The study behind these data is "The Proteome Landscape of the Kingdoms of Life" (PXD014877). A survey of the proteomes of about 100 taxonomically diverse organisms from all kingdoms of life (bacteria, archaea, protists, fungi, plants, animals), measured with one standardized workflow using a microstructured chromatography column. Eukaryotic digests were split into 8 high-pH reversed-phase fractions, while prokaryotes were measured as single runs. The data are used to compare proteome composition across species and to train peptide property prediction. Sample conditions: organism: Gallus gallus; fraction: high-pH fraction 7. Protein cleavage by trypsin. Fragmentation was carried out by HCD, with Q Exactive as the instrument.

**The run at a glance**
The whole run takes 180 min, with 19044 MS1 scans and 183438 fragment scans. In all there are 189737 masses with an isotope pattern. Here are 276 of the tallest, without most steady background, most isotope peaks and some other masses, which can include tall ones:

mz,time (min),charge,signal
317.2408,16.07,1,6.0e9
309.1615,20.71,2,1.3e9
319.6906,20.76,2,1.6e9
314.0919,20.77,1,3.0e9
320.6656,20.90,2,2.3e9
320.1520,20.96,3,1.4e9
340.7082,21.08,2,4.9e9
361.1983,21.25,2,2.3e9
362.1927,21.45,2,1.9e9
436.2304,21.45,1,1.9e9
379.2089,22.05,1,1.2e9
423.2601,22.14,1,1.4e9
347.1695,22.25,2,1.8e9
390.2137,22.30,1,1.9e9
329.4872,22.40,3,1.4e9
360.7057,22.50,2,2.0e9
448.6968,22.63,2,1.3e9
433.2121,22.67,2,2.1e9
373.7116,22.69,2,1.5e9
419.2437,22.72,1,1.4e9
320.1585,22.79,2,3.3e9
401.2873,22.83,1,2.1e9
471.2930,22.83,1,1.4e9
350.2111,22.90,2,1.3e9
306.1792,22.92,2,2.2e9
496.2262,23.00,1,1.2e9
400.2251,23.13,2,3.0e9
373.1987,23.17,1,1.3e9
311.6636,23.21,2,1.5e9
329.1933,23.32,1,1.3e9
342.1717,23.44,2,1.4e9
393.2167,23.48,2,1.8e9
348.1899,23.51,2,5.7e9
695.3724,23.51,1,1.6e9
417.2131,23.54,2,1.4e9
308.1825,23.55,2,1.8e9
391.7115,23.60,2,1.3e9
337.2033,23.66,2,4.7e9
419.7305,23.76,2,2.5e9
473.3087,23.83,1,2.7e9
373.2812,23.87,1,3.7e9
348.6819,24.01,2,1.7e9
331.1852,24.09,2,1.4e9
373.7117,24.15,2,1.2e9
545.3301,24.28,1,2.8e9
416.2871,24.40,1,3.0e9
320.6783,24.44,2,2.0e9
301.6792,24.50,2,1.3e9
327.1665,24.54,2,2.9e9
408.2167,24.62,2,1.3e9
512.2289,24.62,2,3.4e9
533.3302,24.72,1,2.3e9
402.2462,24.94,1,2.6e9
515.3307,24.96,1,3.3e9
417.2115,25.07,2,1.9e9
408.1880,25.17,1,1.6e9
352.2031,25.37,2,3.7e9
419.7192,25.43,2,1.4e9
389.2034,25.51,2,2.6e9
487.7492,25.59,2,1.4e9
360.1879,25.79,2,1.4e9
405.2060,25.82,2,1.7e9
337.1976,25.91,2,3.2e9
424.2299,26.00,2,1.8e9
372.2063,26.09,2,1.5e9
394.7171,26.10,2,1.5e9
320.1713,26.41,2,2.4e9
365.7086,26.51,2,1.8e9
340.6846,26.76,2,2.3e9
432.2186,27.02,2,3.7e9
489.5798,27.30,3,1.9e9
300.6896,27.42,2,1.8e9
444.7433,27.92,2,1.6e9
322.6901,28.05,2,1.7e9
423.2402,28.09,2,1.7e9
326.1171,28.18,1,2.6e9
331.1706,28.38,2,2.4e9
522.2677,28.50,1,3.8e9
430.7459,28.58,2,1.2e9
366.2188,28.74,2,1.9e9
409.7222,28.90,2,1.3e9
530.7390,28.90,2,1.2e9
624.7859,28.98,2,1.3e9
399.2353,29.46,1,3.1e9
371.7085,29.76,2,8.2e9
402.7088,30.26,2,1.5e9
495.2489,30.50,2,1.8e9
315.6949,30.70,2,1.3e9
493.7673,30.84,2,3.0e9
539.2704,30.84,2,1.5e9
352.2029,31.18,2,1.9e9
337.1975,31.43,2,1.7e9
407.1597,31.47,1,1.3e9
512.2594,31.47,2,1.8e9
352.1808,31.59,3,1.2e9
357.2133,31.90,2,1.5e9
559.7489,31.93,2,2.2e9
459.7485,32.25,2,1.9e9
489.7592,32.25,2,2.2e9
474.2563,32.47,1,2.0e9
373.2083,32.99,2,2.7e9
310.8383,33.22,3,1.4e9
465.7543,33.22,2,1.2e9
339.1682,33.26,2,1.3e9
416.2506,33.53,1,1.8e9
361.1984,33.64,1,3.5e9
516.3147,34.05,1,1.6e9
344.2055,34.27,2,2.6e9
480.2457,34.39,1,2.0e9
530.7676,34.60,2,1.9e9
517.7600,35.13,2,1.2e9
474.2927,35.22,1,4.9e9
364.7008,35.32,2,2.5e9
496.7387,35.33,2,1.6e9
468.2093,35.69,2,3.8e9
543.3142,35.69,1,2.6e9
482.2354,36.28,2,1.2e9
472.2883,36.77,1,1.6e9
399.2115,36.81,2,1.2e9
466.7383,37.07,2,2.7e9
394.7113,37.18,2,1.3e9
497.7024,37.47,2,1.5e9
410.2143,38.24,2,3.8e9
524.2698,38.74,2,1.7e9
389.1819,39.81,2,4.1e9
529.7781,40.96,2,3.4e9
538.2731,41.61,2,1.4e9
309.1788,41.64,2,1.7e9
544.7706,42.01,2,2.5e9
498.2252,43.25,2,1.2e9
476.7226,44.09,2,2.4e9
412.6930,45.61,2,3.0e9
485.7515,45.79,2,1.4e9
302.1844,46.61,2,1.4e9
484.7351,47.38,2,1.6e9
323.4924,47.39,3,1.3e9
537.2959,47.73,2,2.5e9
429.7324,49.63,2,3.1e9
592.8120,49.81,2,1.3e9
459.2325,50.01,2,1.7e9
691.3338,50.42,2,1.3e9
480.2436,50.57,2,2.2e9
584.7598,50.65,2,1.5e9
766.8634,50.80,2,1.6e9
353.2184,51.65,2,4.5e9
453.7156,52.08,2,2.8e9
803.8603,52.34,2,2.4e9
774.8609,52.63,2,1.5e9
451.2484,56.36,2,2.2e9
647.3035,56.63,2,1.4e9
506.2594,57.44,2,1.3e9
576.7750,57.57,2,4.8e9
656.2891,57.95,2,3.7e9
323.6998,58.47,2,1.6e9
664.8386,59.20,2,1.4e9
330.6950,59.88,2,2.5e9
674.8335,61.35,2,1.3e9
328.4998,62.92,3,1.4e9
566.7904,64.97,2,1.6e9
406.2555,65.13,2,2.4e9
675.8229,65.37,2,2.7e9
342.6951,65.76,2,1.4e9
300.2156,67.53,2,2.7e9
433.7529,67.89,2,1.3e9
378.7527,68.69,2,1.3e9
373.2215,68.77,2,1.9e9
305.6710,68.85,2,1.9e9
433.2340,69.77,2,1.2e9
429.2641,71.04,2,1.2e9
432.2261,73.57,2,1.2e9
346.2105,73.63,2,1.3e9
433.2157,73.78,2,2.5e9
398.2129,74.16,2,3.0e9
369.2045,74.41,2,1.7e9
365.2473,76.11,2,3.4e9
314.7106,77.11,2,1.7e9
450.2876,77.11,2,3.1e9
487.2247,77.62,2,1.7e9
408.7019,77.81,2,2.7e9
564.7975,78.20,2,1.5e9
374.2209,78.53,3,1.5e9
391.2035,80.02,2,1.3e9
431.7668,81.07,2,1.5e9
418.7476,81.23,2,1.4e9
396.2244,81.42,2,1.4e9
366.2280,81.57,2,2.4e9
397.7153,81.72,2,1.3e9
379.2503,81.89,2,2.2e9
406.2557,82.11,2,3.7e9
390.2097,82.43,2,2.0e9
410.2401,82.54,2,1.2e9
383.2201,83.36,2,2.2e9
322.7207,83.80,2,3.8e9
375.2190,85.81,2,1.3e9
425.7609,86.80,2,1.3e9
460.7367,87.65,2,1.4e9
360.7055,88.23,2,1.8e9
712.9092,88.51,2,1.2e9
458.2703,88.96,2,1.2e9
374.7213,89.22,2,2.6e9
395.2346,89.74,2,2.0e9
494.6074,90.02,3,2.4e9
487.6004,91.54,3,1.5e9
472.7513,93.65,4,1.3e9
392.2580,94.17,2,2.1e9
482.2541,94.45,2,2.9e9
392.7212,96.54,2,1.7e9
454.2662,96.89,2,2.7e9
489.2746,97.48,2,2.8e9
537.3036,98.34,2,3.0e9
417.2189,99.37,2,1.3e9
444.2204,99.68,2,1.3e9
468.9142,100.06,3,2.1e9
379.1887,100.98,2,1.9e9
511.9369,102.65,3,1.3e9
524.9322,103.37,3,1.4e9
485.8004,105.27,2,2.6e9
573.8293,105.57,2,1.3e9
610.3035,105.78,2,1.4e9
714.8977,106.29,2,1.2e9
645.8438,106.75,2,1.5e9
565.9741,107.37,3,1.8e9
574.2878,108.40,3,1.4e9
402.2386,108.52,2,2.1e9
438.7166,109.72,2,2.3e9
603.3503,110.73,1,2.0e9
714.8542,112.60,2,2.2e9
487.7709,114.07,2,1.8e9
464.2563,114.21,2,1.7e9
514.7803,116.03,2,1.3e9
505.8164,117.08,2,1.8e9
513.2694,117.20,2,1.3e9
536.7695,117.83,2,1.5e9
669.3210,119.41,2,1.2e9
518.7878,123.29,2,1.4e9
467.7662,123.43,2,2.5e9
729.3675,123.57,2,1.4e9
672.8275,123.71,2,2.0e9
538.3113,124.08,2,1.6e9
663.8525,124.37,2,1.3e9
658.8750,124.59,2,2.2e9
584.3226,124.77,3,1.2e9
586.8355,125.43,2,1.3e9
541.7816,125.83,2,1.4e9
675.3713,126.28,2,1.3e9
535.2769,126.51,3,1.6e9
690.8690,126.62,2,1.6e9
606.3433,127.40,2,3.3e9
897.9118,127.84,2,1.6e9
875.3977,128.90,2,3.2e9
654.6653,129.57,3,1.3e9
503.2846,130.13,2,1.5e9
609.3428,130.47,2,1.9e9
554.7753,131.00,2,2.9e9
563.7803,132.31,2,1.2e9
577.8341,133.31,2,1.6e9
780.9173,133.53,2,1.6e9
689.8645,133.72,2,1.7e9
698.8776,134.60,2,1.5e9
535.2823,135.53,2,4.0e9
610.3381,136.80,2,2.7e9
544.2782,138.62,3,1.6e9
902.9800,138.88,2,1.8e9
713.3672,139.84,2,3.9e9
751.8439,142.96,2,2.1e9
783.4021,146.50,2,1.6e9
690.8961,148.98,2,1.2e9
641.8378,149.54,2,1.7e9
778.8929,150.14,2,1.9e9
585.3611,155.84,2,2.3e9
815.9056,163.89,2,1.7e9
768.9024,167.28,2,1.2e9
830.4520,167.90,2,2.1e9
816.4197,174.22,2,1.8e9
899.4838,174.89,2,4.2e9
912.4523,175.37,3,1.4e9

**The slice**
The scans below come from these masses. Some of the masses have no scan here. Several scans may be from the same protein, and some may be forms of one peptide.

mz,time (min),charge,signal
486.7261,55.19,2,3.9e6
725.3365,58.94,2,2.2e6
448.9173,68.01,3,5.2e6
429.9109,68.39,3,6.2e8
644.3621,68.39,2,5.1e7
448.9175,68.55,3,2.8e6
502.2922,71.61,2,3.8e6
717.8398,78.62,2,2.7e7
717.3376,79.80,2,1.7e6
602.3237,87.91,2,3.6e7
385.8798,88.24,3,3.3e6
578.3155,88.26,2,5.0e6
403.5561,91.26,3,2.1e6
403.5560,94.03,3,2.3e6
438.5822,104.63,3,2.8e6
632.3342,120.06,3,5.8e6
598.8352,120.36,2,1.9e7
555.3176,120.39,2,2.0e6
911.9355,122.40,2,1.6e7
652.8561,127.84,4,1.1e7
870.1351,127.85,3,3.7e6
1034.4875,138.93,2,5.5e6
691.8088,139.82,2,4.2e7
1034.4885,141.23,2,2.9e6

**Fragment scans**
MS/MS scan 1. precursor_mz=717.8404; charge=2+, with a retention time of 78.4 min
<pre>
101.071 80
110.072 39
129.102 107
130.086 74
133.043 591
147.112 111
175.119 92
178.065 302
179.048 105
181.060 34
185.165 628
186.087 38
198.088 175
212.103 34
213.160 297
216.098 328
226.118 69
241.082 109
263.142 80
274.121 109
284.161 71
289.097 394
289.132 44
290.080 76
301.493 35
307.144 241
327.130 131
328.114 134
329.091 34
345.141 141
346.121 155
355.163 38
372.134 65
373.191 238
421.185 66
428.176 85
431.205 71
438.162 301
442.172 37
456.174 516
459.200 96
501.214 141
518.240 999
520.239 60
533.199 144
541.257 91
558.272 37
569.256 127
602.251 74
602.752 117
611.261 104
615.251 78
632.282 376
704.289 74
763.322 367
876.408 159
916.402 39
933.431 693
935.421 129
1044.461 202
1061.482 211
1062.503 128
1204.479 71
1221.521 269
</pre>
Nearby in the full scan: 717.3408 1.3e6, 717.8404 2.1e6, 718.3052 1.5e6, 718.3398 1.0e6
Ranked matches:
1. VLC[Carbamidomethyl]QGLMNPNC[Carbamidomethyl]K with an M+1 precursor	very high
Source protein: Ribonuclease inhibitor (RNH1, A0A8V1A8L5)
Marked peaks:
- imm Q, 101.071
- y1-H2O, 129.102
- y1-NH3, 130.086
- imm C(cam), 133.043
- y1, 147.112
- a2, 185.165
- QG internal, 186.087
- NP internal, 212.103
- b2, 213.160
- LC[Carbamidomethyl] internal, 274.121
- C[Carbamidomethyl]Q internal, 289.097
- y2-H2O, 289.132
- y2, 307.144
- C[Carbamidomethyl]QG internal, 346.121
- PNC[Carbamidomethyl] internal, 372.134
- b3, 373.191
- y3, 421.185
- LC[Carbamidomethyl]QG internal, 459.200
- y4-NH3, 501.214
- y4, 518.240
- b5, 558.272
- y10-NH3++, 602.752
- y10++, 611.261
- y5-NH3, 615.251
- y5, 632.282
- y6, 763.322
- y7, 876.408
- y8-NH3, 916.402
- y8, 933.431
- y9-NH3, 1044.461
- y9, 1061.482
- y10-NH3, 1204.479
- y10, 1221.521

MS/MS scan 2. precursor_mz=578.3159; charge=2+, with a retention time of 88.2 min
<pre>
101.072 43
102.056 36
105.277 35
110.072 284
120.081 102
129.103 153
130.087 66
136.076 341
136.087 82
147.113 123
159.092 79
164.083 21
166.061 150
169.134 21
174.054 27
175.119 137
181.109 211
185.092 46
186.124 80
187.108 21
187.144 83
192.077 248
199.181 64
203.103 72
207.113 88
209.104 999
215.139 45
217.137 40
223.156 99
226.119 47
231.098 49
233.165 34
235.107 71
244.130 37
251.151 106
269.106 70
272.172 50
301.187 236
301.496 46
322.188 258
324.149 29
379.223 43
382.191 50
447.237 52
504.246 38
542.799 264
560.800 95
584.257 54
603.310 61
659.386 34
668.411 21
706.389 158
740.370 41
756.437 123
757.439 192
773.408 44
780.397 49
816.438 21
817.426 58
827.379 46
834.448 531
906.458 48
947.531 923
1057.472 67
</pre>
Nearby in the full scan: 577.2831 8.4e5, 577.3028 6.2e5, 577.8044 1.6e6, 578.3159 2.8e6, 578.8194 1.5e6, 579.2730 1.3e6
Ranked matches:
1. AHLQELW[Trp->Kynurenin]VR	high
Source protein: Ribonuclease inhibitor (RNH1, A0A8V1A8L5)
Marked peaks:
- imm Q, 101.072
- imm E, 102.056
- imm H, 110.072
- imm W, 159.092
- y1, 175.119
- a2, 181.109
- b2, 209.104
- HL-CO internal, 223.156
- HL internal, 251.151
- b3, 322.188
- y3-NH3, 447.237
- y8++, 542.799
- y5, 706.389
- y6-H2O, 816.438
- y6-NH3, 817.426
- y6, 834.448
- y7, 947.531

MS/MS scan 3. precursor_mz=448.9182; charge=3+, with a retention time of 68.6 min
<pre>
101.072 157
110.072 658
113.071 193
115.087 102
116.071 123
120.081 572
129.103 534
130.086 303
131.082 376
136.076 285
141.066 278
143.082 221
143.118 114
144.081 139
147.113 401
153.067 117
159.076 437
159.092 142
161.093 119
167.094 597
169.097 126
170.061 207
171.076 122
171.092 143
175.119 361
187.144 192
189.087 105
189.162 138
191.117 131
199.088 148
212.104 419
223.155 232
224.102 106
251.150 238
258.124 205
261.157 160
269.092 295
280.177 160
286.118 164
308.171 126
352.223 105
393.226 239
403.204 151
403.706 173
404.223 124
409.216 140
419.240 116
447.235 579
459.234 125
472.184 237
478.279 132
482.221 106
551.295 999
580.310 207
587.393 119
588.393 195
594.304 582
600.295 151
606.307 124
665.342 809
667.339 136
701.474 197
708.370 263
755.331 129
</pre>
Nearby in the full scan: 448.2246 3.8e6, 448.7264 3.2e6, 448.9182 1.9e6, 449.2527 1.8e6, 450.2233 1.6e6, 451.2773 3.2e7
Ranked matches:
1. HLQVLH[Carbamidomethyl]IGENK	low
Source protein: Ribonuclease inhibitor (RNH1, A0A8V1A8L5), if the peptide is right
Marked peaks:
- imm Q, 101.072
- imm H, 110.072
- y1-H2O, 129.103
- y1-NH3, 130.086
- y2++, 131.082
- y1, 147.113
- a2, 223.155
- b2, 251.150
- y2, 261.157
- b6++, 393.226
- b4, 478.279

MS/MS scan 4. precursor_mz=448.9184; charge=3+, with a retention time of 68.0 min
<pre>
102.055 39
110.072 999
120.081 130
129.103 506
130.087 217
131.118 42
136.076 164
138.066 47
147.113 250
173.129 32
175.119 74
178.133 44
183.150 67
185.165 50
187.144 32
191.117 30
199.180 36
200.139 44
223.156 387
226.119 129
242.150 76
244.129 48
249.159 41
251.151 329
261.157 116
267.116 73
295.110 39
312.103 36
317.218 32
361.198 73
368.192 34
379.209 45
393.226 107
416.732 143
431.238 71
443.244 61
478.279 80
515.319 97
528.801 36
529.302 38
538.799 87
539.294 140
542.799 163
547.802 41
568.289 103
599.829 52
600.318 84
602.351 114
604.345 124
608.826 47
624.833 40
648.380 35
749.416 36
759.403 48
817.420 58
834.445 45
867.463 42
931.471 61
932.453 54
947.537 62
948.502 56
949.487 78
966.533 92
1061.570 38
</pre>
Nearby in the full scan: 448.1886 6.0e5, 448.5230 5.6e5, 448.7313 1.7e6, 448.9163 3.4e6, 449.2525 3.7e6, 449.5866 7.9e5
Ranked matches:
1. HLQVLH[Carbamidomethyl]IGENK	moderate
Source protein: Ribonuclease inhibitor (RNH1, A0A8V1A8L5), if the peptide is right
Marked peaks:
- imm E, 102.055
- imm H, 110.072
- y1-H2O, 129.103
- y1-NH3, 130.087
- y1, 147.113
- a2, 223.156
- LQ internal, 242.150
- y2-NH3, 244.129
- b2, 251.151
- y2, 261.157
- b3-H2O, 361.198
- b3, 379.209
- b6++, 393.226
- precursor-NH3+++, 443.244
- b4, 478.279
- y9-H2O++, 538.799
- y9-NH3++, 539.294
- b9++, 542.799
- y9++, 547.802
- y10++, 604.345
- y7, 867.463
- y8, 966.533

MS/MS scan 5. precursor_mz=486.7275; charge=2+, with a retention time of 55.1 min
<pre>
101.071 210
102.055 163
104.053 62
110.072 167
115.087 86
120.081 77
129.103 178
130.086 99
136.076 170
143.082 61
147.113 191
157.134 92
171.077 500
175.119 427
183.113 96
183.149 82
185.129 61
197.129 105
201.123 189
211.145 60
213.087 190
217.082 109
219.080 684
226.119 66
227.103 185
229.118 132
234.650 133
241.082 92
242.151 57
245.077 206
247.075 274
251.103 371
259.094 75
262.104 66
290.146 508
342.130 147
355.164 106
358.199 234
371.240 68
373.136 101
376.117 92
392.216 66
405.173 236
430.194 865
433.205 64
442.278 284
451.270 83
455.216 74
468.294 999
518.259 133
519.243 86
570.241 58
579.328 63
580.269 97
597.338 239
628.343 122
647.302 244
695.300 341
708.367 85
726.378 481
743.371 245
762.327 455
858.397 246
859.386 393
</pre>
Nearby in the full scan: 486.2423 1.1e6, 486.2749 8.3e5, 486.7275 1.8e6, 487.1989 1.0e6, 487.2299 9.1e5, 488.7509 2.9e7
Ranked matches:
1. DMEEPPVR	high
Source protein: BAR/IMD domain containing adaptor protein 2 like 2 (BAIAP2L2, F1NBU7)
Marked peaks:
- imm E, 102.055
- imm M, 104.053
- y1, 175.119
- a2, 219.080
- y4++, 234.650
- b2, 247.075
- y3, 371.240
- b3, 376.117
- y4-NH3, 451.270
- y4, 468.294
- y5-H2O, 579.328
- y5, 597.338
- y6-H2O, 708.367
- y6, 726.378

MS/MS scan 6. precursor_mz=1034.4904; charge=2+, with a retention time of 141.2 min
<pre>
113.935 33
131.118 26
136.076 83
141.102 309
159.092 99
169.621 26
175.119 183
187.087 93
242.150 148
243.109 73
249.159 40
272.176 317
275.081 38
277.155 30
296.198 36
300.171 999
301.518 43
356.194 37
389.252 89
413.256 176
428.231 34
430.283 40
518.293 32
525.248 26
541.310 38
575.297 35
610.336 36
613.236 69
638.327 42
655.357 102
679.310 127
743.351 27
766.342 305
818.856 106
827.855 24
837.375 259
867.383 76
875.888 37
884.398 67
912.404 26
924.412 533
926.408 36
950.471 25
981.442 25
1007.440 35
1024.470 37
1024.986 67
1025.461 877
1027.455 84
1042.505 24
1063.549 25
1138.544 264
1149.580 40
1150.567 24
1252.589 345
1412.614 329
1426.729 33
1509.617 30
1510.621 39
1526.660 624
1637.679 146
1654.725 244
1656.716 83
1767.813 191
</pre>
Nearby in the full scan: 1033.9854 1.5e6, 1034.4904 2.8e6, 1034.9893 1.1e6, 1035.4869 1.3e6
Ranked matches:
1. LWLQNC[Carbamidomethyl]N[Deamidated]LTSASC[Carbamidomethyl]ETLR with an M+1 precursor	high
Source protein: Ribonuclease inhibitor (RNH1, A0A8V1A8L5)
Marked peaks:
- imm W, 159.092
- y1, 175.119
- LQ internal, 242.150
- QN internal, 243.109
- a2, 272.176
- NC[Carbamidomethyl] internal, 275.081
- b2, 300.171
- LQN internal, 356.194
- y3, 389.252
- b3, 413.256
- WLQ internal, 428.231
- y4, 518.293
- b4, 541.310
- b5-NH3, 638.327
- b5, 655.357
- y14-H2O++, 818.856
- y14++, 827.855
- y15-NH3++, 875.888
- y15++, 884.398
- b7-H2O, 912.404
- y9-NH3, 1007.440
- y9, 1024.470
- precursor-H2O++, 1024.986
- y11, 1252.589
- y12, 1412.614
- y13, 1526.660
- y14-NH3, 1637.679
- y14, 1654.725
- y15, 1767.813

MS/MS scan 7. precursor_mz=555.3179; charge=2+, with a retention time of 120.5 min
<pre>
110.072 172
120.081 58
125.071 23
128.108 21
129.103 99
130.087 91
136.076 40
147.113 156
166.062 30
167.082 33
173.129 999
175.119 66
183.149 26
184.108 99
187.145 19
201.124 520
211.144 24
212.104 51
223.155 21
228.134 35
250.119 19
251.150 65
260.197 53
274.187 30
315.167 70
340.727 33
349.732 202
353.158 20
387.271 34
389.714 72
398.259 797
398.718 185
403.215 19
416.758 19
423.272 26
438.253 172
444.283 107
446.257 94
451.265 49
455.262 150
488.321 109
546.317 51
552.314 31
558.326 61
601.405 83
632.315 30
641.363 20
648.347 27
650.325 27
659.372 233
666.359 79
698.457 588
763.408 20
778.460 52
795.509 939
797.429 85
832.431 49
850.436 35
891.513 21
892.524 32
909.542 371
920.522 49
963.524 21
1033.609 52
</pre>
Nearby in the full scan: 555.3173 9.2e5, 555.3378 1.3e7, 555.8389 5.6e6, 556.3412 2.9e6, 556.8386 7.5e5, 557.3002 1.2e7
Ranked matches:
1. SIIHTNPSLK	very high
Source protein: Ribonuclease inhibitor (RNH1, A0A8V1A8L5)
Marked peaks:
- imm H, 110.072
- y1-H2O, 129.103
- y1-NH3, 130.087
- y1, 147.113
- a2, 173.129
- NP-CO internal, 184.108
- b2, 201.124
- NP internal, 212.104
- IH-CO internal, 223.155
- IH internal, 251.150
- y2, 260.197
- HTN internal, 353.158
- y7-H2O++, 389.714
- y7++, 398.718
- a4, 423.272
- y4, 444.283
- y8-H2O++, 446.257
- b4, 451.265
- y8++, 455.262
- precursor-H2O++, 546.317
- b5, 552.314
- y5, 558.326
- y6-H2O, 641.363
- b6-H2O, 648.347
- y6, 659.372
- b6, 666.359
- b7, 763.408
- b8-H2O, 832.431
- b8, 850.436
- y8-H2O, 891.513
- b9, 963.524

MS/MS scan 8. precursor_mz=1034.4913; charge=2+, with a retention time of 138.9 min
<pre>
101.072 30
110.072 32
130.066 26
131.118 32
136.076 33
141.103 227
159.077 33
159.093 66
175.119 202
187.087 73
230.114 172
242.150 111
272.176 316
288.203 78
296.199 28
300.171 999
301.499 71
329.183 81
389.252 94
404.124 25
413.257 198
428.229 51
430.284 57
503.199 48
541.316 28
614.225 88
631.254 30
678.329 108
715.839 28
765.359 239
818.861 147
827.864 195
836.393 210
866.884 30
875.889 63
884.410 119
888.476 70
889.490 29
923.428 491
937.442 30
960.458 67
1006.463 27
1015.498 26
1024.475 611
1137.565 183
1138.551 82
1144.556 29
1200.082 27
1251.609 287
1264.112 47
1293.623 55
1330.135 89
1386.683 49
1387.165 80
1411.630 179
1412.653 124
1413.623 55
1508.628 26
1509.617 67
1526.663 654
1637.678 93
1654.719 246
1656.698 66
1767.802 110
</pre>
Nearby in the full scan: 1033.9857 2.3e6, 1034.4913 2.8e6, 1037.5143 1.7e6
Ranked matches:
1. LWLQN[Deamidated]C[Carbamidomethyl]NLTSASC[Carbamidomethyl]ETLR with an M+1 precursor	high
Source protein: Ribonuclease inhibitor (RNH1, A0A8V1A8L5)
Marked peaks:
- imm Q, 101.072
- SA internal, 159.077
- imm W, 159.093
- y1, 175.119
- LQ internal, 242.150
- a2, 272.176
- y2, 288.203
- b2, 300.171
- NLT internal, 329.183
- y3, 389.252
- QN[Deamidated]C[Carbamidomethyl] internal, 404.124
- b3, 413.257
- WLQ internal, 428.229
- b4, 541.316
- y5, 678.329
- y6, 765.359
- y14-H2O++, 818.861
- y14++, 827.864
- y7, 836.393
- y15-NH3++, 875.889
- y15++, 884.410
- y8, 923.428
- y9-H2O, 1006.463
- y9, 1024.475
- y10, 1137.565
- b9, 1144.556
- y11, 1251.609
- y12, 1411.630
- y13-NH3, 1509.617
- y13, 1526.663
- y14-NH3, 1637.678
- y14, 1654.719
- y15, 1767.802

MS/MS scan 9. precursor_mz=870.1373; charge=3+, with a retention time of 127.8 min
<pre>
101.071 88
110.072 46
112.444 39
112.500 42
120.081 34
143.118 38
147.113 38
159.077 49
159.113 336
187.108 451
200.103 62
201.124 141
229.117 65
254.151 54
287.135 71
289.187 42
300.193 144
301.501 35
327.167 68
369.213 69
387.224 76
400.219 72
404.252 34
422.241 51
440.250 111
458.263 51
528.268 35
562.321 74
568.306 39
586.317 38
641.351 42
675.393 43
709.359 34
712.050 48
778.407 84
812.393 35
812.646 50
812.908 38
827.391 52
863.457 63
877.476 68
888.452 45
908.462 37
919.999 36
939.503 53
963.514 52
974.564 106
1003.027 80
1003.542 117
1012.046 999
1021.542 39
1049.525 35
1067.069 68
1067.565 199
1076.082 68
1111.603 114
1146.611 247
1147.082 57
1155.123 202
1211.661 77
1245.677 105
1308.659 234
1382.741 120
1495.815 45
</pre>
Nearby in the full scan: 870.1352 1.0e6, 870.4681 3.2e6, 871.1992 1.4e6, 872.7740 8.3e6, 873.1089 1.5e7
Ranked matches:
1. SVLSAQPSLTELHVGDNK[Carbamidomethyl]LGTTGVK	moderate
Source protein: Ribonuclease inhibitor (RNH1, A0A8V1A8L5), if the peptide is right
Marked peaks:
- imm Q, 101.071
- imm H, 110.072
- y1, 147.113
- SA internal, 159.077
- a2, 159.113
- b2, 187.108
- AQ internal, 200.103
- LS internal, 201.124
- SAQ internal, 287.135
- b3, 300.193
- b4-H2O, 369.213
- b4, 387.224
- LSAQ internal, 400.219
- y4, 404.252
- b5-H2O, 440.250
- b5, 458.263
- PSLTE internal, 528.268
- y6, 562.321
- b6-H2O, 568.306
- b6, 586.317
- PSLTEL internal, 641.351
- y7, 675.393
- y16++, 863.457
- y17++, 919.999
- y18++, 963.514
- y9, 974.564
- y19-H2O++, 1003.027
- y19-NH3++, 1003.542
- y19++, 1012.046
- y20-H2O++, 1067.069
- y20-NH3++, 1067.565
- y20++, 1076.082
- y21++, 1111.603
- y11, 1146.611
- y22++, 1155.123
- y23++, 1211.661
- y12, 1245.677
- y13, 1382.741
- y14, 1495.815

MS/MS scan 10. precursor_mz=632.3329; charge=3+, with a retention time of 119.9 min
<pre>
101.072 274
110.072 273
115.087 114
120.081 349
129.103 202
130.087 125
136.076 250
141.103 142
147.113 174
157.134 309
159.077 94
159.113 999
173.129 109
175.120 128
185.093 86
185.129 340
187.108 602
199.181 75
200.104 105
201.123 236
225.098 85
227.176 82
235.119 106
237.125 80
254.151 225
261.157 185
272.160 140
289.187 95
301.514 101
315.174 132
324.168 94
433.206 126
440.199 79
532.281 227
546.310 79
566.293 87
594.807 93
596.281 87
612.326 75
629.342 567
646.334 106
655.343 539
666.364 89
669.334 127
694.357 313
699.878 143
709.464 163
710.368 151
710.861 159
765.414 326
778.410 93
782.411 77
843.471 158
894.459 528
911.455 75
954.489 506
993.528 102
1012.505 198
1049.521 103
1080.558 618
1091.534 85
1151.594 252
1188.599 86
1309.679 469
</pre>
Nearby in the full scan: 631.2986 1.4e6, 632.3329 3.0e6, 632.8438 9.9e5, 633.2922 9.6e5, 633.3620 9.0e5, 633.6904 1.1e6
Ranked matches:
1. SVLSAQPSLTELHVGDNK	very high
Source protein: Ribonuclease inhibitor (RNH1, A0A8V1A8L5)
Marked peaks:
- imm Q, 101.072
- imm H, 110.072
- y1-H2O, 129.103
- y1-NH3, 130.087
- y1, 147.113
- a2, 159.113
- b2, 187.108
- LSA-H2O internal, 254.151
- y2, 261.157
- LSA internal, 272.160
- y4, 433.206
- y5, 532.281
- y12-H2O++, 646.334
- y12++, 655.343
- y6, 669.334
- y13-H2O++, 710.368
- y13-NH3++, 710.861
- y7, 782.411
- y8, 911.455
- y9, 1012.505
- y12, 1309.679

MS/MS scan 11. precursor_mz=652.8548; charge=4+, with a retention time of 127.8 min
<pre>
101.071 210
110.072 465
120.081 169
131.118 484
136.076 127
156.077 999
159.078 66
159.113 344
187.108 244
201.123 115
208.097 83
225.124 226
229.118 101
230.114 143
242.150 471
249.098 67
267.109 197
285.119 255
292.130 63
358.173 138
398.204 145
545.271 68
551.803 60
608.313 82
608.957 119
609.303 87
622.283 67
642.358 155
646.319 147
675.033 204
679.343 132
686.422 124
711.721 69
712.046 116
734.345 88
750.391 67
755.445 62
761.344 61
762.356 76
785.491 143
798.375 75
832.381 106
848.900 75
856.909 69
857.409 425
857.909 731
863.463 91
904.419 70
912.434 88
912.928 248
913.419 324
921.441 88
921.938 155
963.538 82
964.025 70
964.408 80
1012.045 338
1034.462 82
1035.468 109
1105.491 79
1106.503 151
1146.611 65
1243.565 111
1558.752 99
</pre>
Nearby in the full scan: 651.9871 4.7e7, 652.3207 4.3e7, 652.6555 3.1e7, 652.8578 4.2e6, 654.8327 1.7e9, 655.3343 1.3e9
Ranked matches: no reliable match

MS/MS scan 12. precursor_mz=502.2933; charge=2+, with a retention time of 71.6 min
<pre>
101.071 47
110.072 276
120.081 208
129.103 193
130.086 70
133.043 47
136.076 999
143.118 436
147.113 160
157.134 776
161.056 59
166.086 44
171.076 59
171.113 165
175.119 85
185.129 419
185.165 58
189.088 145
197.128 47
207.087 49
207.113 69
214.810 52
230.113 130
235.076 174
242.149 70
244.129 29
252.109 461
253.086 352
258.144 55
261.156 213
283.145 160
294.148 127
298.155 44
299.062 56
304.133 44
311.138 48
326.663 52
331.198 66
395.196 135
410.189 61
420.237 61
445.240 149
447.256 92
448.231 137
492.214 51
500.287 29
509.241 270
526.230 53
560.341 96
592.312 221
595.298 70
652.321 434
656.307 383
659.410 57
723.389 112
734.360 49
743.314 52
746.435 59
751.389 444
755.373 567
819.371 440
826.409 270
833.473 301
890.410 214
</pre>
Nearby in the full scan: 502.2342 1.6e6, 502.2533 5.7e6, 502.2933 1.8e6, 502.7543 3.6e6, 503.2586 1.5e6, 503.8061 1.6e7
Ranked matches:
1. AVSSVLSVNK	very high
Source protein: Ribonuclease inhibitor (RNH1, A0A8V1A8L5)
Marked peaks:
- y1-H2O, 129.103
- y1-NH3, 130.086
- a2, 143.118
- y1, 147.113
- b2, 171.113
- y2-NH3, 244.129
- b3, 258.144
- y2, 261.156
- y4, 447.256
- y5, 560.341
- y6, 659.410
- y7, 746.435
- y8, 833.473

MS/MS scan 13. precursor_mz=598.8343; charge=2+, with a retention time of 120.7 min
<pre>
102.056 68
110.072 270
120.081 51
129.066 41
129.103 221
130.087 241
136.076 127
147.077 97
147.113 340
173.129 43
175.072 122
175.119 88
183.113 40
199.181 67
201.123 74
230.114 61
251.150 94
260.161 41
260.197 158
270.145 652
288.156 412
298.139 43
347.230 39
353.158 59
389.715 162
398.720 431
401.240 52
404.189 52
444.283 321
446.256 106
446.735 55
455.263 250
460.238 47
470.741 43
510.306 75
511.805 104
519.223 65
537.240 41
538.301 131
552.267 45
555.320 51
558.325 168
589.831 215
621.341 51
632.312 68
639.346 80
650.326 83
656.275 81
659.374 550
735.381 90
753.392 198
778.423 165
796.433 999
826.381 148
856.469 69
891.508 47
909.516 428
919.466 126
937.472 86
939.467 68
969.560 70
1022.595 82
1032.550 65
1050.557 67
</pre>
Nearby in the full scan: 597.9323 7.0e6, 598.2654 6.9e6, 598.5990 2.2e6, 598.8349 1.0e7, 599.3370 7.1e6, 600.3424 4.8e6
Relative to scan 7, this peptide measures about 87.03 Da heavier. The peaks in common include scan 7's y1, y2, y4, y5, y6, y7++ and y8++. Shifted by that mass: that scan's b2 to 288.156 (b3 here), b4 to 538.301 (b5 here), b5 to 639.346 (b6 here), b6 to 753.392 (b7 here), b8 to 937.472 (b9 here).
Ranked matches:
1. SSIIHTNPSLK	very high
Source protein: Ribonuclease inhibitor (RNH1, A0A8V1A8L5)
Marked peaks:
- imm H, 110.072
- y1-H2O, 129.103
- y1-NH3, 130.087
- a2, 147.077
- y1, 147.113
- SI-CO internal, 173.129
- b2, 175.072
- SI-H2O internal, 183.113
- SI internal, 201.123
- IH internal, 251.150
- a3, 260.161
- y2, 260.197
- b3-H2O, 270.145
- b3, 288.156
- y3, 347.230
- HTN internal, 353.158
- y7-H2O++, 389.715
- y7++, 398.720
- b4, 401.240
- y4, 444.283
- y8-H2O++, 446.256
- y8++, 455.263
- b9-H2O++, 460.238
- a5, 510.306
- y9++, 511.805
- b5, 538.301
- y10++, 555.320
- y5, 558.325
- precursor-H2O++, 589.831
- b6-H2O, 621.341
- b6, 639.346
- y6, 659.374
- b7-H2O, 735.381
- b7, 753.392
- y7-H2O, 778.423
- y7, 796.433
- y8-H2O, 891.508
- y8, 909.516
- b9-H2O, 919.466
- b9, 937.472
- y9, 1022.595
- b10-H2O, 1032.550
- b10, 1050.557

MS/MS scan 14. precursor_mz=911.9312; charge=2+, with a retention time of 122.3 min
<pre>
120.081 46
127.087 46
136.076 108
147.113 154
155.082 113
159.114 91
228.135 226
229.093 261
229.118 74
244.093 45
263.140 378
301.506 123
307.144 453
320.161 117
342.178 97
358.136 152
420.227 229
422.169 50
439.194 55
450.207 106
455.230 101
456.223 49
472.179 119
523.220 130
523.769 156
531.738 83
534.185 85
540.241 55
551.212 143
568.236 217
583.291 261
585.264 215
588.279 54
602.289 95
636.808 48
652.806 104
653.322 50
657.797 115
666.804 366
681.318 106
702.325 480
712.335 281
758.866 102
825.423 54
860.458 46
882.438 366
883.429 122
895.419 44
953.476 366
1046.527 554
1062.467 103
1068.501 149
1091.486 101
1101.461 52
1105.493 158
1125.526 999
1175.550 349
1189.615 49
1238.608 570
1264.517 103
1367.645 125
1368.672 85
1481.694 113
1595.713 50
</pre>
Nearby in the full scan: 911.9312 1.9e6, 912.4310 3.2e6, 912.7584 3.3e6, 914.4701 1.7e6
Ranked matches:
1. LNNNELGDAGIEYLC[Carbamidomethyl]K	very high
Source protein: Ribonuclease inhibitor (RNH1, A0A8V1A8L5)
Marked peaks:
- imm Y, 136.076
- y1, 147.113
- b2, 228.135
- NN internal, 229.093
- NE internal, 244.093
- y2, 307.144
- b3, 342.178
- NNE internal, 358.136
- y3, 420.227
- b4-NH3, 439.194
- b4, 456.223
- NNNE internal, 472.179
- b5-NH3, 568.236
- y4, 583.291
- b5, 585.264
- b6-NH3, 681.318
- y5, 712.335
- y6, 825.423
- y7, 882.438
- y8, 953.476
- y9, 1068.501
- y10, 1125.526
- y11, 1238.608
- y12, 1367.645
- y13, 1481.694

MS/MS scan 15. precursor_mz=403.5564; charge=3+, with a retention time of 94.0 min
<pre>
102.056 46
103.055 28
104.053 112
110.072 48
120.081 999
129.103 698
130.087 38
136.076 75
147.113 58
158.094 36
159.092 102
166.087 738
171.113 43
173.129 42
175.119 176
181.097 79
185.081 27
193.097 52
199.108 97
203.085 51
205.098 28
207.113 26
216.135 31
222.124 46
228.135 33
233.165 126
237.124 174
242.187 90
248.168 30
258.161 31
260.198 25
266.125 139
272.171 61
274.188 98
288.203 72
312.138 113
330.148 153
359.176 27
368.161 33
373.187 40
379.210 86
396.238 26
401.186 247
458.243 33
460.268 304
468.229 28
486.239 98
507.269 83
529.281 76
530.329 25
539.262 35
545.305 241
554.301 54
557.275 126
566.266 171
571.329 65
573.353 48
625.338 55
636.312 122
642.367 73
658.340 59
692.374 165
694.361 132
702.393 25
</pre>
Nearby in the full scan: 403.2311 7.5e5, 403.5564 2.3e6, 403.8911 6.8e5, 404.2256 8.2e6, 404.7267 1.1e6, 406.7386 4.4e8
Ranked matches:
1. AH[Carbamidomethyl]LQELWVR	low
2. [Carbamidomethyl]-AHLQELWVR	very low
The peaks do not settle the modification site.
Source protein: Ribonuclease inhibitor (RNH1, A0A8V1A8L5), if the peptide is right
Marked peaks, taking the likeliest candidate:
- imm E, 102.056
- imm H, 110.072
- y1-NH3, 158.094
- imm W, 159.092
- y1, 175.119
- y3-NH3++, 222.124
- b2, 266.125
- y2, 274.188
- b3, 379.210
- y3, 460.268
- b4, 507.269
- y4, 573.353
- b5, 636.312
- y5, 702.393

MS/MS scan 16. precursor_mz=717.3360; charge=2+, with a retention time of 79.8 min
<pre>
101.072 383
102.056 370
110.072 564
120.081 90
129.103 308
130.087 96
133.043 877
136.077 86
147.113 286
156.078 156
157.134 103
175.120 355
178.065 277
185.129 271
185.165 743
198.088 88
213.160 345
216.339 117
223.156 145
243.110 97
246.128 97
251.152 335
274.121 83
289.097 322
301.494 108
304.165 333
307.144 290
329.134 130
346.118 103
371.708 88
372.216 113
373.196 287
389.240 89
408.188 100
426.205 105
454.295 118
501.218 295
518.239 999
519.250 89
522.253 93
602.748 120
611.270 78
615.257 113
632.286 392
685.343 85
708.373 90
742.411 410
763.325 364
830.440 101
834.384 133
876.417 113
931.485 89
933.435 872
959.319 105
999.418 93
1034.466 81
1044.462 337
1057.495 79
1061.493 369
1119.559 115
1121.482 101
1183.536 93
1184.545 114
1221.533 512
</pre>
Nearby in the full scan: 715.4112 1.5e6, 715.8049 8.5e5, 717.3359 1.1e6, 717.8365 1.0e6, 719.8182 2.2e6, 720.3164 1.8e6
Ranked matches:
1. VLC[Carbamidomethyl]QGLMNPNC[Carbamidomethyl]K	very high
Source protein: Ribonuclease inhibitor (RNH1, A0A8V1A8L5)
Marked peaks:
- imm Q, 101.072
- y1-H2O, 129.103
- y1-NH3, 130.087
- imm C(cam), 133.043
- y1, 147.113
- a2, 185.165
- b2, 213.160
- LC[Carbamidomethyl]-CO internal, 246.128
- LC[Carbamidomethyl] internal, 274.121
- C[Carbamidomethyl]Q internal, 289.097
- y2, 307.144
- C[Carbamidomethyl]QG internal, 346.118
- b3, 373.196
- y4-NH3, 501.218
- y4, 518.239
- y10-NH3++, 602.748
- y10++, 611.270
- y5-NH3, 615.257
- y5, 632.286
- y6, 763.325
- y7, 876.417
- y8, 933.435
- y9-NH3, 1044.462
- y9, 1061.493
- y10, 1221.533

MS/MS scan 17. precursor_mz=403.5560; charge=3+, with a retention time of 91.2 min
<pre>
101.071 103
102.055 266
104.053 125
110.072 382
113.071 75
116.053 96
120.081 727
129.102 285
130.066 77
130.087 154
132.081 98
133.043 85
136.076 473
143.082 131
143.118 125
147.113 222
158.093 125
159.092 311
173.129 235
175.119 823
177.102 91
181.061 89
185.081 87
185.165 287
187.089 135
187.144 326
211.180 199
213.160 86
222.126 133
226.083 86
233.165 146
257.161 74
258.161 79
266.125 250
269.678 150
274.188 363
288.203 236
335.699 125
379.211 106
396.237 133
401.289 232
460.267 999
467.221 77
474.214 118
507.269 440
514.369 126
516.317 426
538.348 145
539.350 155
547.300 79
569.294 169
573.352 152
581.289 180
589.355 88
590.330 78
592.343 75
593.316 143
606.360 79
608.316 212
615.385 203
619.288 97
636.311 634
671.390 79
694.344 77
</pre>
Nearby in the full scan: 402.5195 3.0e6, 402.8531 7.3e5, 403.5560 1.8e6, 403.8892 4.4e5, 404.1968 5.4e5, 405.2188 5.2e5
Ranked matches:
1. [Carbamidomethyl]-AHLQELWVR	low
2. AH[Carbamidomethyl]LQELWVR	very low
The peaks do not settle the modification site.
Source protein: Ribonuclease inhibitor (RNH1, A0A8V1A8L5), if the peptide is right
Marked peaks, taking the likeliest candidate:
- a1, 101.071
- imm E, 102.055
- imm H, 110.072
- y1-NH3, 158.093
- imm W, 159.092
- y1, 175.119
- y3-NH3++, 222.126
- y2-NH3, 257.161
- b2, 266.125
- y2, 274.188
- b3, 379.211
- y3, 460.267
- b4, 507.269
- y4, 573.352
- a5, 608.316
- b5-NH3, 619.288
- b5, 636.311

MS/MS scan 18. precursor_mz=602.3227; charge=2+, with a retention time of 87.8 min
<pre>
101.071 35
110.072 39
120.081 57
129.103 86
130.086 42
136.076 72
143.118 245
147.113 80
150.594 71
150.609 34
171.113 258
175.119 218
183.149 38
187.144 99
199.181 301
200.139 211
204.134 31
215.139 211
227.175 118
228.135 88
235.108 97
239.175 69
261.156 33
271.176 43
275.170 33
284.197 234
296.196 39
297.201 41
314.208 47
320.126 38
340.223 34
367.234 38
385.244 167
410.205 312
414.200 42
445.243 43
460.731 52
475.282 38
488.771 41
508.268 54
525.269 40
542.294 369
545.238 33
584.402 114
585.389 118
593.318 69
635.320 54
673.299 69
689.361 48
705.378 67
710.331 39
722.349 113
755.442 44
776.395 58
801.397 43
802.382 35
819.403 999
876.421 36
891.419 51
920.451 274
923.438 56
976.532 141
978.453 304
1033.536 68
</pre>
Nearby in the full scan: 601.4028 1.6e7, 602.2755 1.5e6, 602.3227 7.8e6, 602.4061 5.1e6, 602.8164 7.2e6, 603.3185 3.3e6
Ranked matches:
1. GLLTPSC[Carbamidomethyl]SLQK	very high
Source protein: Ribonuclease inhibitor (RNH1, A0A8V1A8L5)
Marked peaks:
- imm Q, 101.071
- y1-H2O, 129.103
- y1-NH3, 130.086
- a2, 143.118
- y1, 147.113
- b2, 171.113
- LT-CO internal, 187.144
- LT internal, 215.139
- y2, 275.170
- b3, 284.197
- b4-H2O, 367.234
- b4, 385.244
- y7++, 410.205
- y8++, 460.731
- y9-H2O++, 508.268
- PSC[Carbamidomethyl]SL internal, 545.238
- precursor-H2O++, 593.318
- y5, 635.320
- PSC[Carbamidomethyl]SLQ internal, 673.299
- y6, 722.349
- y7-H2O, 801.397
- y7-NH3, 802.382
- y7, 819.403
- y8, 920.451
- y9, 1033.536
Probable second peptide in the scan: LLSDSFPPSNK, charge 2, m/z 602.81; its peaks: b2 227.175, y2 261.156, b3 314.208, y4 445.243, y5 542.294, y6 689.361, y7 776.395, y8 891.419, y9 978.453

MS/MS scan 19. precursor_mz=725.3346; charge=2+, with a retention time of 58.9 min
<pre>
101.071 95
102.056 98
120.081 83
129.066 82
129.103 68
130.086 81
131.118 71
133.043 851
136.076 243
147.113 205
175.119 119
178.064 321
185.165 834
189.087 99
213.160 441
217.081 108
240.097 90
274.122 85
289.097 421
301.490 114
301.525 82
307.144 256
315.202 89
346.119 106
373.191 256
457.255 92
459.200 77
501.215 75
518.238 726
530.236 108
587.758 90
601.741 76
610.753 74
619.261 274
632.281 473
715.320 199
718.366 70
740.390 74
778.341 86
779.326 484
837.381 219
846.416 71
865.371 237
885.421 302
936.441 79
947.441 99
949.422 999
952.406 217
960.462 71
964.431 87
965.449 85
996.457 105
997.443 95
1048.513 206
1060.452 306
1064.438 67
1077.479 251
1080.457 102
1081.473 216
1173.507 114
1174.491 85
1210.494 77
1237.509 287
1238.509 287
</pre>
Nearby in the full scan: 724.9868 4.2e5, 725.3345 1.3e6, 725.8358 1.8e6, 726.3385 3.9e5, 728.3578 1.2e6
Relative to scan 16, the neutral mass is about 16.00 Da heavier. The peaks in common include that scan's b2, b3, y1, y2, y4 and y5. Shifted by that mass, divided by the ion's charge: that scan's y6 to 779.326, y8 to 949.422, y9 to 1077.479, y10 to 1237.509, y10++ to 619.261.
Ranked matches:
1. VLC[Carbamidomethyl]QGLM[Oxidation]NPNC[Carbamidomethyl]K	very high
Source protein: Ribonuclease inhibitor (RNH1, A0A8V1A8L5)
Marked peaks:
- imm Q, 101.071
- y1-H2O, 129.103
- y1-NH3, 130.086
- imm C(cam), 133.043
- y1, 147.113
- a2, 185.165
- b2, 213.160
- LC[Carbamidomethyl] internal, 274.122
- C[Carbamidomethyl]Q internal, 289.097
- y2, 307.144
- C[Carbamidomethyl]QG internal, 346.119
- b3, 373.191
- LC[Carbamidomethyl]QG internal, 459.200
- y4-NH3, 501.215
- y4, 518.238
- y10-NH3++, 610.753
- y10++, 619.261
- y5, 632.281
- y6-CH4SO, 715.320
- y6, 779.326
- y8-CH4SO, 885.421
- y8, 949.422
- y9-NH3, 1060.452
- y9, 1077.479
- y10-CH4SO, 1173.507
- y10, 1237.509
- y10 13C, 1238.509

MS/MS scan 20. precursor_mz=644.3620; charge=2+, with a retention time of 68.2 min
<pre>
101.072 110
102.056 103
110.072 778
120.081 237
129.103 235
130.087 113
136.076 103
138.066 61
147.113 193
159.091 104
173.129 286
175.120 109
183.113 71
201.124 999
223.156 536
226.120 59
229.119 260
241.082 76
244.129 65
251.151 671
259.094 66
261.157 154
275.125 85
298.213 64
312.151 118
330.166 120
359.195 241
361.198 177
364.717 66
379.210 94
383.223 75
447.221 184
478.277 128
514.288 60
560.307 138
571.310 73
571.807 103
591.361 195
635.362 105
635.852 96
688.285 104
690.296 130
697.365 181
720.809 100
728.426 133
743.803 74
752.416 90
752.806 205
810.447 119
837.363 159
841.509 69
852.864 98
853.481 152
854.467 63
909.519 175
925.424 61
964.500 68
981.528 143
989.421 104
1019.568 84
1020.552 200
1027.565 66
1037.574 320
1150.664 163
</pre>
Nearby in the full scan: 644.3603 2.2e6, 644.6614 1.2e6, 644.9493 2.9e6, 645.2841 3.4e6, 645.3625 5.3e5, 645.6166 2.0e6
Ranked matches:
1. HLQVLHIGENK	very high
Source protein: Ribonuclease inhibitor (RNH1, A0A8V1A8L5)
Marked peaks:
- imm Q, 101.072
- imm E, 102.056
- imm H, 110.072
- y1-H2O, 129.103
- y1-NH3, 130.087
- y1, 147.113
- a2, 223.156
- y2-NH3, 244.129
- b2, 251.151
- y2, 261.157
- b3-H2O, 361.198
- b6++, 364.717
- b3, 379.210
- y4, 447.221
- b4, 478.277
- b9++, 514.288
- y5, 560.307
- b10++, 571.310
- b10++ 13C, 571.807
- b5, 591.361
- precursor-H2O++, 635.362
- precursor-NH3++, 635.852
- y6, 697.365
- b6, 728.426
- y7, 810.447
- b7, 841.509
- y8, 909.519
- y9-H2O, 1019.568
- y9-NH3, 1020.552
- b9, 1027.565
- y9, 1037.574
- y10, 1150.664

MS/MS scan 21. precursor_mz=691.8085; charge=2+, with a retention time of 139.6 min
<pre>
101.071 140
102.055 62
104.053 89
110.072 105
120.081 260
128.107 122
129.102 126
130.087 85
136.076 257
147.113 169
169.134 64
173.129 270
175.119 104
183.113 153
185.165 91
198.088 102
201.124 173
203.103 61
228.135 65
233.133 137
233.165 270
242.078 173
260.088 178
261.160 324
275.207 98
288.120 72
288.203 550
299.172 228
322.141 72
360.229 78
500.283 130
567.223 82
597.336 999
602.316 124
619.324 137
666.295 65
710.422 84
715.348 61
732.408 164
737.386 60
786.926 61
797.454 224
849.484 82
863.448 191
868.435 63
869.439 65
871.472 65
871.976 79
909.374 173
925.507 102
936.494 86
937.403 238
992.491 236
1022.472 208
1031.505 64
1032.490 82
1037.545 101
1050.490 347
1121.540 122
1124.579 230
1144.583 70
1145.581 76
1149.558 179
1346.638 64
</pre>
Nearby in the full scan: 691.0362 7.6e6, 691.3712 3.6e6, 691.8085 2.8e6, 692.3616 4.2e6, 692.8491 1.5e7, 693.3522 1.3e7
Ranked matches:
1. DSGMEMLC[Carbamidomethyl]QALK	high
Source protein: Ribonuclease inhibitor (RNH1, A0A8V1A8L5)
Marked peaks:
- imm Q, 101.071
- imm E, 102.055
- imm M, 104.053
- y1-H2O, 129.102
- y1-NH3, 130.087
- y1, 147.113
- b3-H2O, 242.078
- b3, 260.088
- y5, 619.324
- y6, 732.408
- y7, 863.448
- y8, 992.491

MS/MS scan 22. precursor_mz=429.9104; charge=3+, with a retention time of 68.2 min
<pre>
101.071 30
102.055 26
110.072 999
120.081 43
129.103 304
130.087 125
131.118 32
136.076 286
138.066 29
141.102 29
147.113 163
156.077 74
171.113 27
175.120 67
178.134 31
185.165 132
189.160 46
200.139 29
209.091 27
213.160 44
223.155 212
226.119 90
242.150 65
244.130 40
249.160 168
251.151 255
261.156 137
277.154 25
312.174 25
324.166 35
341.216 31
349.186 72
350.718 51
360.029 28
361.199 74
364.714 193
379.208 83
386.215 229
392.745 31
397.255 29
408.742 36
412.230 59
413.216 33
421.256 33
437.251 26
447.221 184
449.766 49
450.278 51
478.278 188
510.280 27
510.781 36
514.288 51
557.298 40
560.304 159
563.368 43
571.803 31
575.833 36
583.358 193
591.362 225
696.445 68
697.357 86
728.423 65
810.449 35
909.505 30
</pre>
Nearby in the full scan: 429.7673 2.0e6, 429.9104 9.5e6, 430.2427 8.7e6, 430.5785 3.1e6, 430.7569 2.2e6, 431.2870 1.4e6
The same neutral mass as scan 20, in a different charge state and at about the same time. Shared peaks include that scan's b6++, b9++, y1, y2, y4, y5, y6 and y7.
Ranked matches:
1. HLQVLHIGENK	very high
Source protein: Ribonuclease inhibitor (RNH1, A0A8V1A8L5)
Marked peaks:
- imm Q, 101.071
- imm E, 102.055
- imm H, 110.072
- y1-H2O, 129.103
- y1-NH3, 130.087
- y1, 147.113
- IG internal, 171.113
- VL-CO internal, 185.165
- VL internal, 213.160
- a2, 223.155
- LQ internal, 242.150
- y2-NH3, 244.130
- b2, 251.151
- y2, 261.156
- LQV internal, 341.216
- y6++, 349.186
- b3-H2O, 361.199
- b6++, 364.714
- b3, 379.208
- b7++, 421.256
- y4, 447.221
- b8++, 449.766
- b4, 478.278
- y9-NH3++, 510.781
- b9++, 514.288
- y5, 560.304
- a5, 563.368
- y10++, 575.833
- b5, 591.362
- y6, 697.357
- b6, 728.423
- y7, 810.449

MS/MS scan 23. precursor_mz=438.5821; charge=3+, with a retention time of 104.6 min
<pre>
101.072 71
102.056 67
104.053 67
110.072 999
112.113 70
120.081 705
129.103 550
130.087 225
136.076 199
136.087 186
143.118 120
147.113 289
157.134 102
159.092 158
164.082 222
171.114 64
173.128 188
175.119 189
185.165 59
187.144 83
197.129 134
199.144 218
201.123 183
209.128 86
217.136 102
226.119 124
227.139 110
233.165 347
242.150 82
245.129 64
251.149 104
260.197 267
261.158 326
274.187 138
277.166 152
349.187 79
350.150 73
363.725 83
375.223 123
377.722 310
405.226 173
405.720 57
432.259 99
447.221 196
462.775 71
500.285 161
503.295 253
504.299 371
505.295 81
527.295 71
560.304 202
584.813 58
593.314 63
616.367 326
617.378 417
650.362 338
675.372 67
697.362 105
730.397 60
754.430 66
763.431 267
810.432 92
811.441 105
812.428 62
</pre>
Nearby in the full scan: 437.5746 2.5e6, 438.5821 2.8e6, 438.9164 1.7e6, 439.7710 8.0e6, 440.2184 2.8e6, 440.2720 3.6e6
Against scan 20, the neutral mass is about 26.02 Da heavier. Shared peaks include that scan's y1, y2, y4, y5 and y6. Moved by the same mass: scan 20's b2 to 277.166, b3 to 405.226, b4 to 504.299, b5 to 617.378, b6 to 754.430.
Ranked matches:
1. [Delta:H(2)C(2)]-HLQVLHIGENK	high
Source protein: Ribonuclease inhibitor (RNH1, A0A8V1A8L5)
Marked peaks:
- imm Q, 101.072
- imm E, 102.056
- imm H, 110.072
- y1-H2O, 129.103
- y1-NH3, 130.087
- a1, 136.087
- IG-CO internal, 143.118
- y1, 147.113
- b1, 164.082
- IG internal, 171.114
- LQ internal, 242.150
- LH internal, 251.149
- y2, 261.158
- b2, 277.166
- y6++, 349.187
- b6++, 377.722
- b3, 405.226
- y4, 447.221
- b8++, 462.775
- b4, 504.299
- b9++, 527.295
- y5, 560.304
- b5, 617.378
- y6, 697.362
- b6, 754.430

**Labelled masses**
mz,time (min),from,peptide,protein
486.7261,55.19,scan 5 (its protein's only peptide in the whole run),DMEEPPVR,BAIAP2L2 (rests on one peptide)
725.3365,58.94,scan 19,VLC[Carbamidomethyl]QGLM[Oxidation]NPNC[Carbamidomethyl]K,RNH1
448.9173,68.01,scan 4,HLQVLH[Carbamidomethyl]IGENK (uncertain),"RNH1, if the peptide is right"
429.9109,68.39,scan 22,HLQVLHIGENK,RNH1
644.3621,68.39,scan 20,HLQVLHIGENK,RNH1
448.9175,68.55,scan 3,HLQVLH[Carbamidomethyl]IGENK (only a guess),"RNH1, if the peptide is right"
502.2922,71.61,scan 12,AVSSVLSVNK,RNH1
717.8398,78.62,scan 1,VLC[Carbamidomethyl]QGLMNPNC[Carbamidomethyl]K with an M+1 precursor,RNH1
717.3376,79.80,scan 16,VLC[Carbamidomethyl]QGLMNPNC[Carbamidomethyl]K,RNH1
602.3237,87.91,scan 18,GLLTPSC[Carbamidomethyl]SLQK,RNH1
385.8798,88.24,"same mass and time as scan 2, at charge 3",AHLQELW[Trp->Kynurenin]VR,RNH1
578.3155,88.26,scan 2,AHLQELW[Trp->Kynurenin]VR,RNH1
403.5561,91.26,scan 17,[Carbamidomethyl]-AHLQELWVR (only a guess),"RNH1, if the peptide is right"
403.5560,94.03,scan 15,AH[Carbamidomethyl]LQELWVR (uncertain),"RNH1, if the peptide is right"
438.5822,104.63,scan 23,[Delta:H(2)C(2)]-HLQVLHIGENK,RNH1
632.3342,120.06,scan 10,SVLSAQPSLTELHVGDNK,RNH1
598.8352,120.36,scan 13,SSIIHTNPSLK,RNH1
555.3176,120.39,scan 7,SIIHTNPSLK,RNH1
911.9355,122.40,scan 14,LNNNELGDAGIEYLC[Carbamidomethyl]K,RNH1
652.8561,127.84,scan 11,no label,-
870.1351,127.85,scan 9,SVLSAQPSLTELHVGDNK[Carbamidomethyl]LGTTGVK (uncertain),"RNH1, if the peptide is right"
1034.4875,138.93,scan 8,LWLQN[Deamidated]C[Carbamidomethyl]NLTSASC[Carbamidomethyl]ETLR with an M+1 precursor,RNH1
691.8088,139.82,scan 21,DSGMEMLC[Carbamidomethyl]QALK,RNH1
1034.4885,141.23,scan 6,LWLQNC[Carbamidomethyl]N[Deamidated]LTSASC[Carbamidomethyl]ETLR with an M+1 precursor,RNH1

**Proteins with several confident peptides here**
- Scans 1, 2, 6, 7, 8, 10, 12, 13, 14, 16, 18, 19, 20, 21, 22 and 23: 11 peptides of Ribonuclease inhibitor (RNH1, A0A8V1A8L5). These scans cover residues 179-189, 193-254, 262-273, 428-439, 443-451 and 462-482 of its 591 residues. Scans 3, 4, 9, 15 and 17 may belong here too.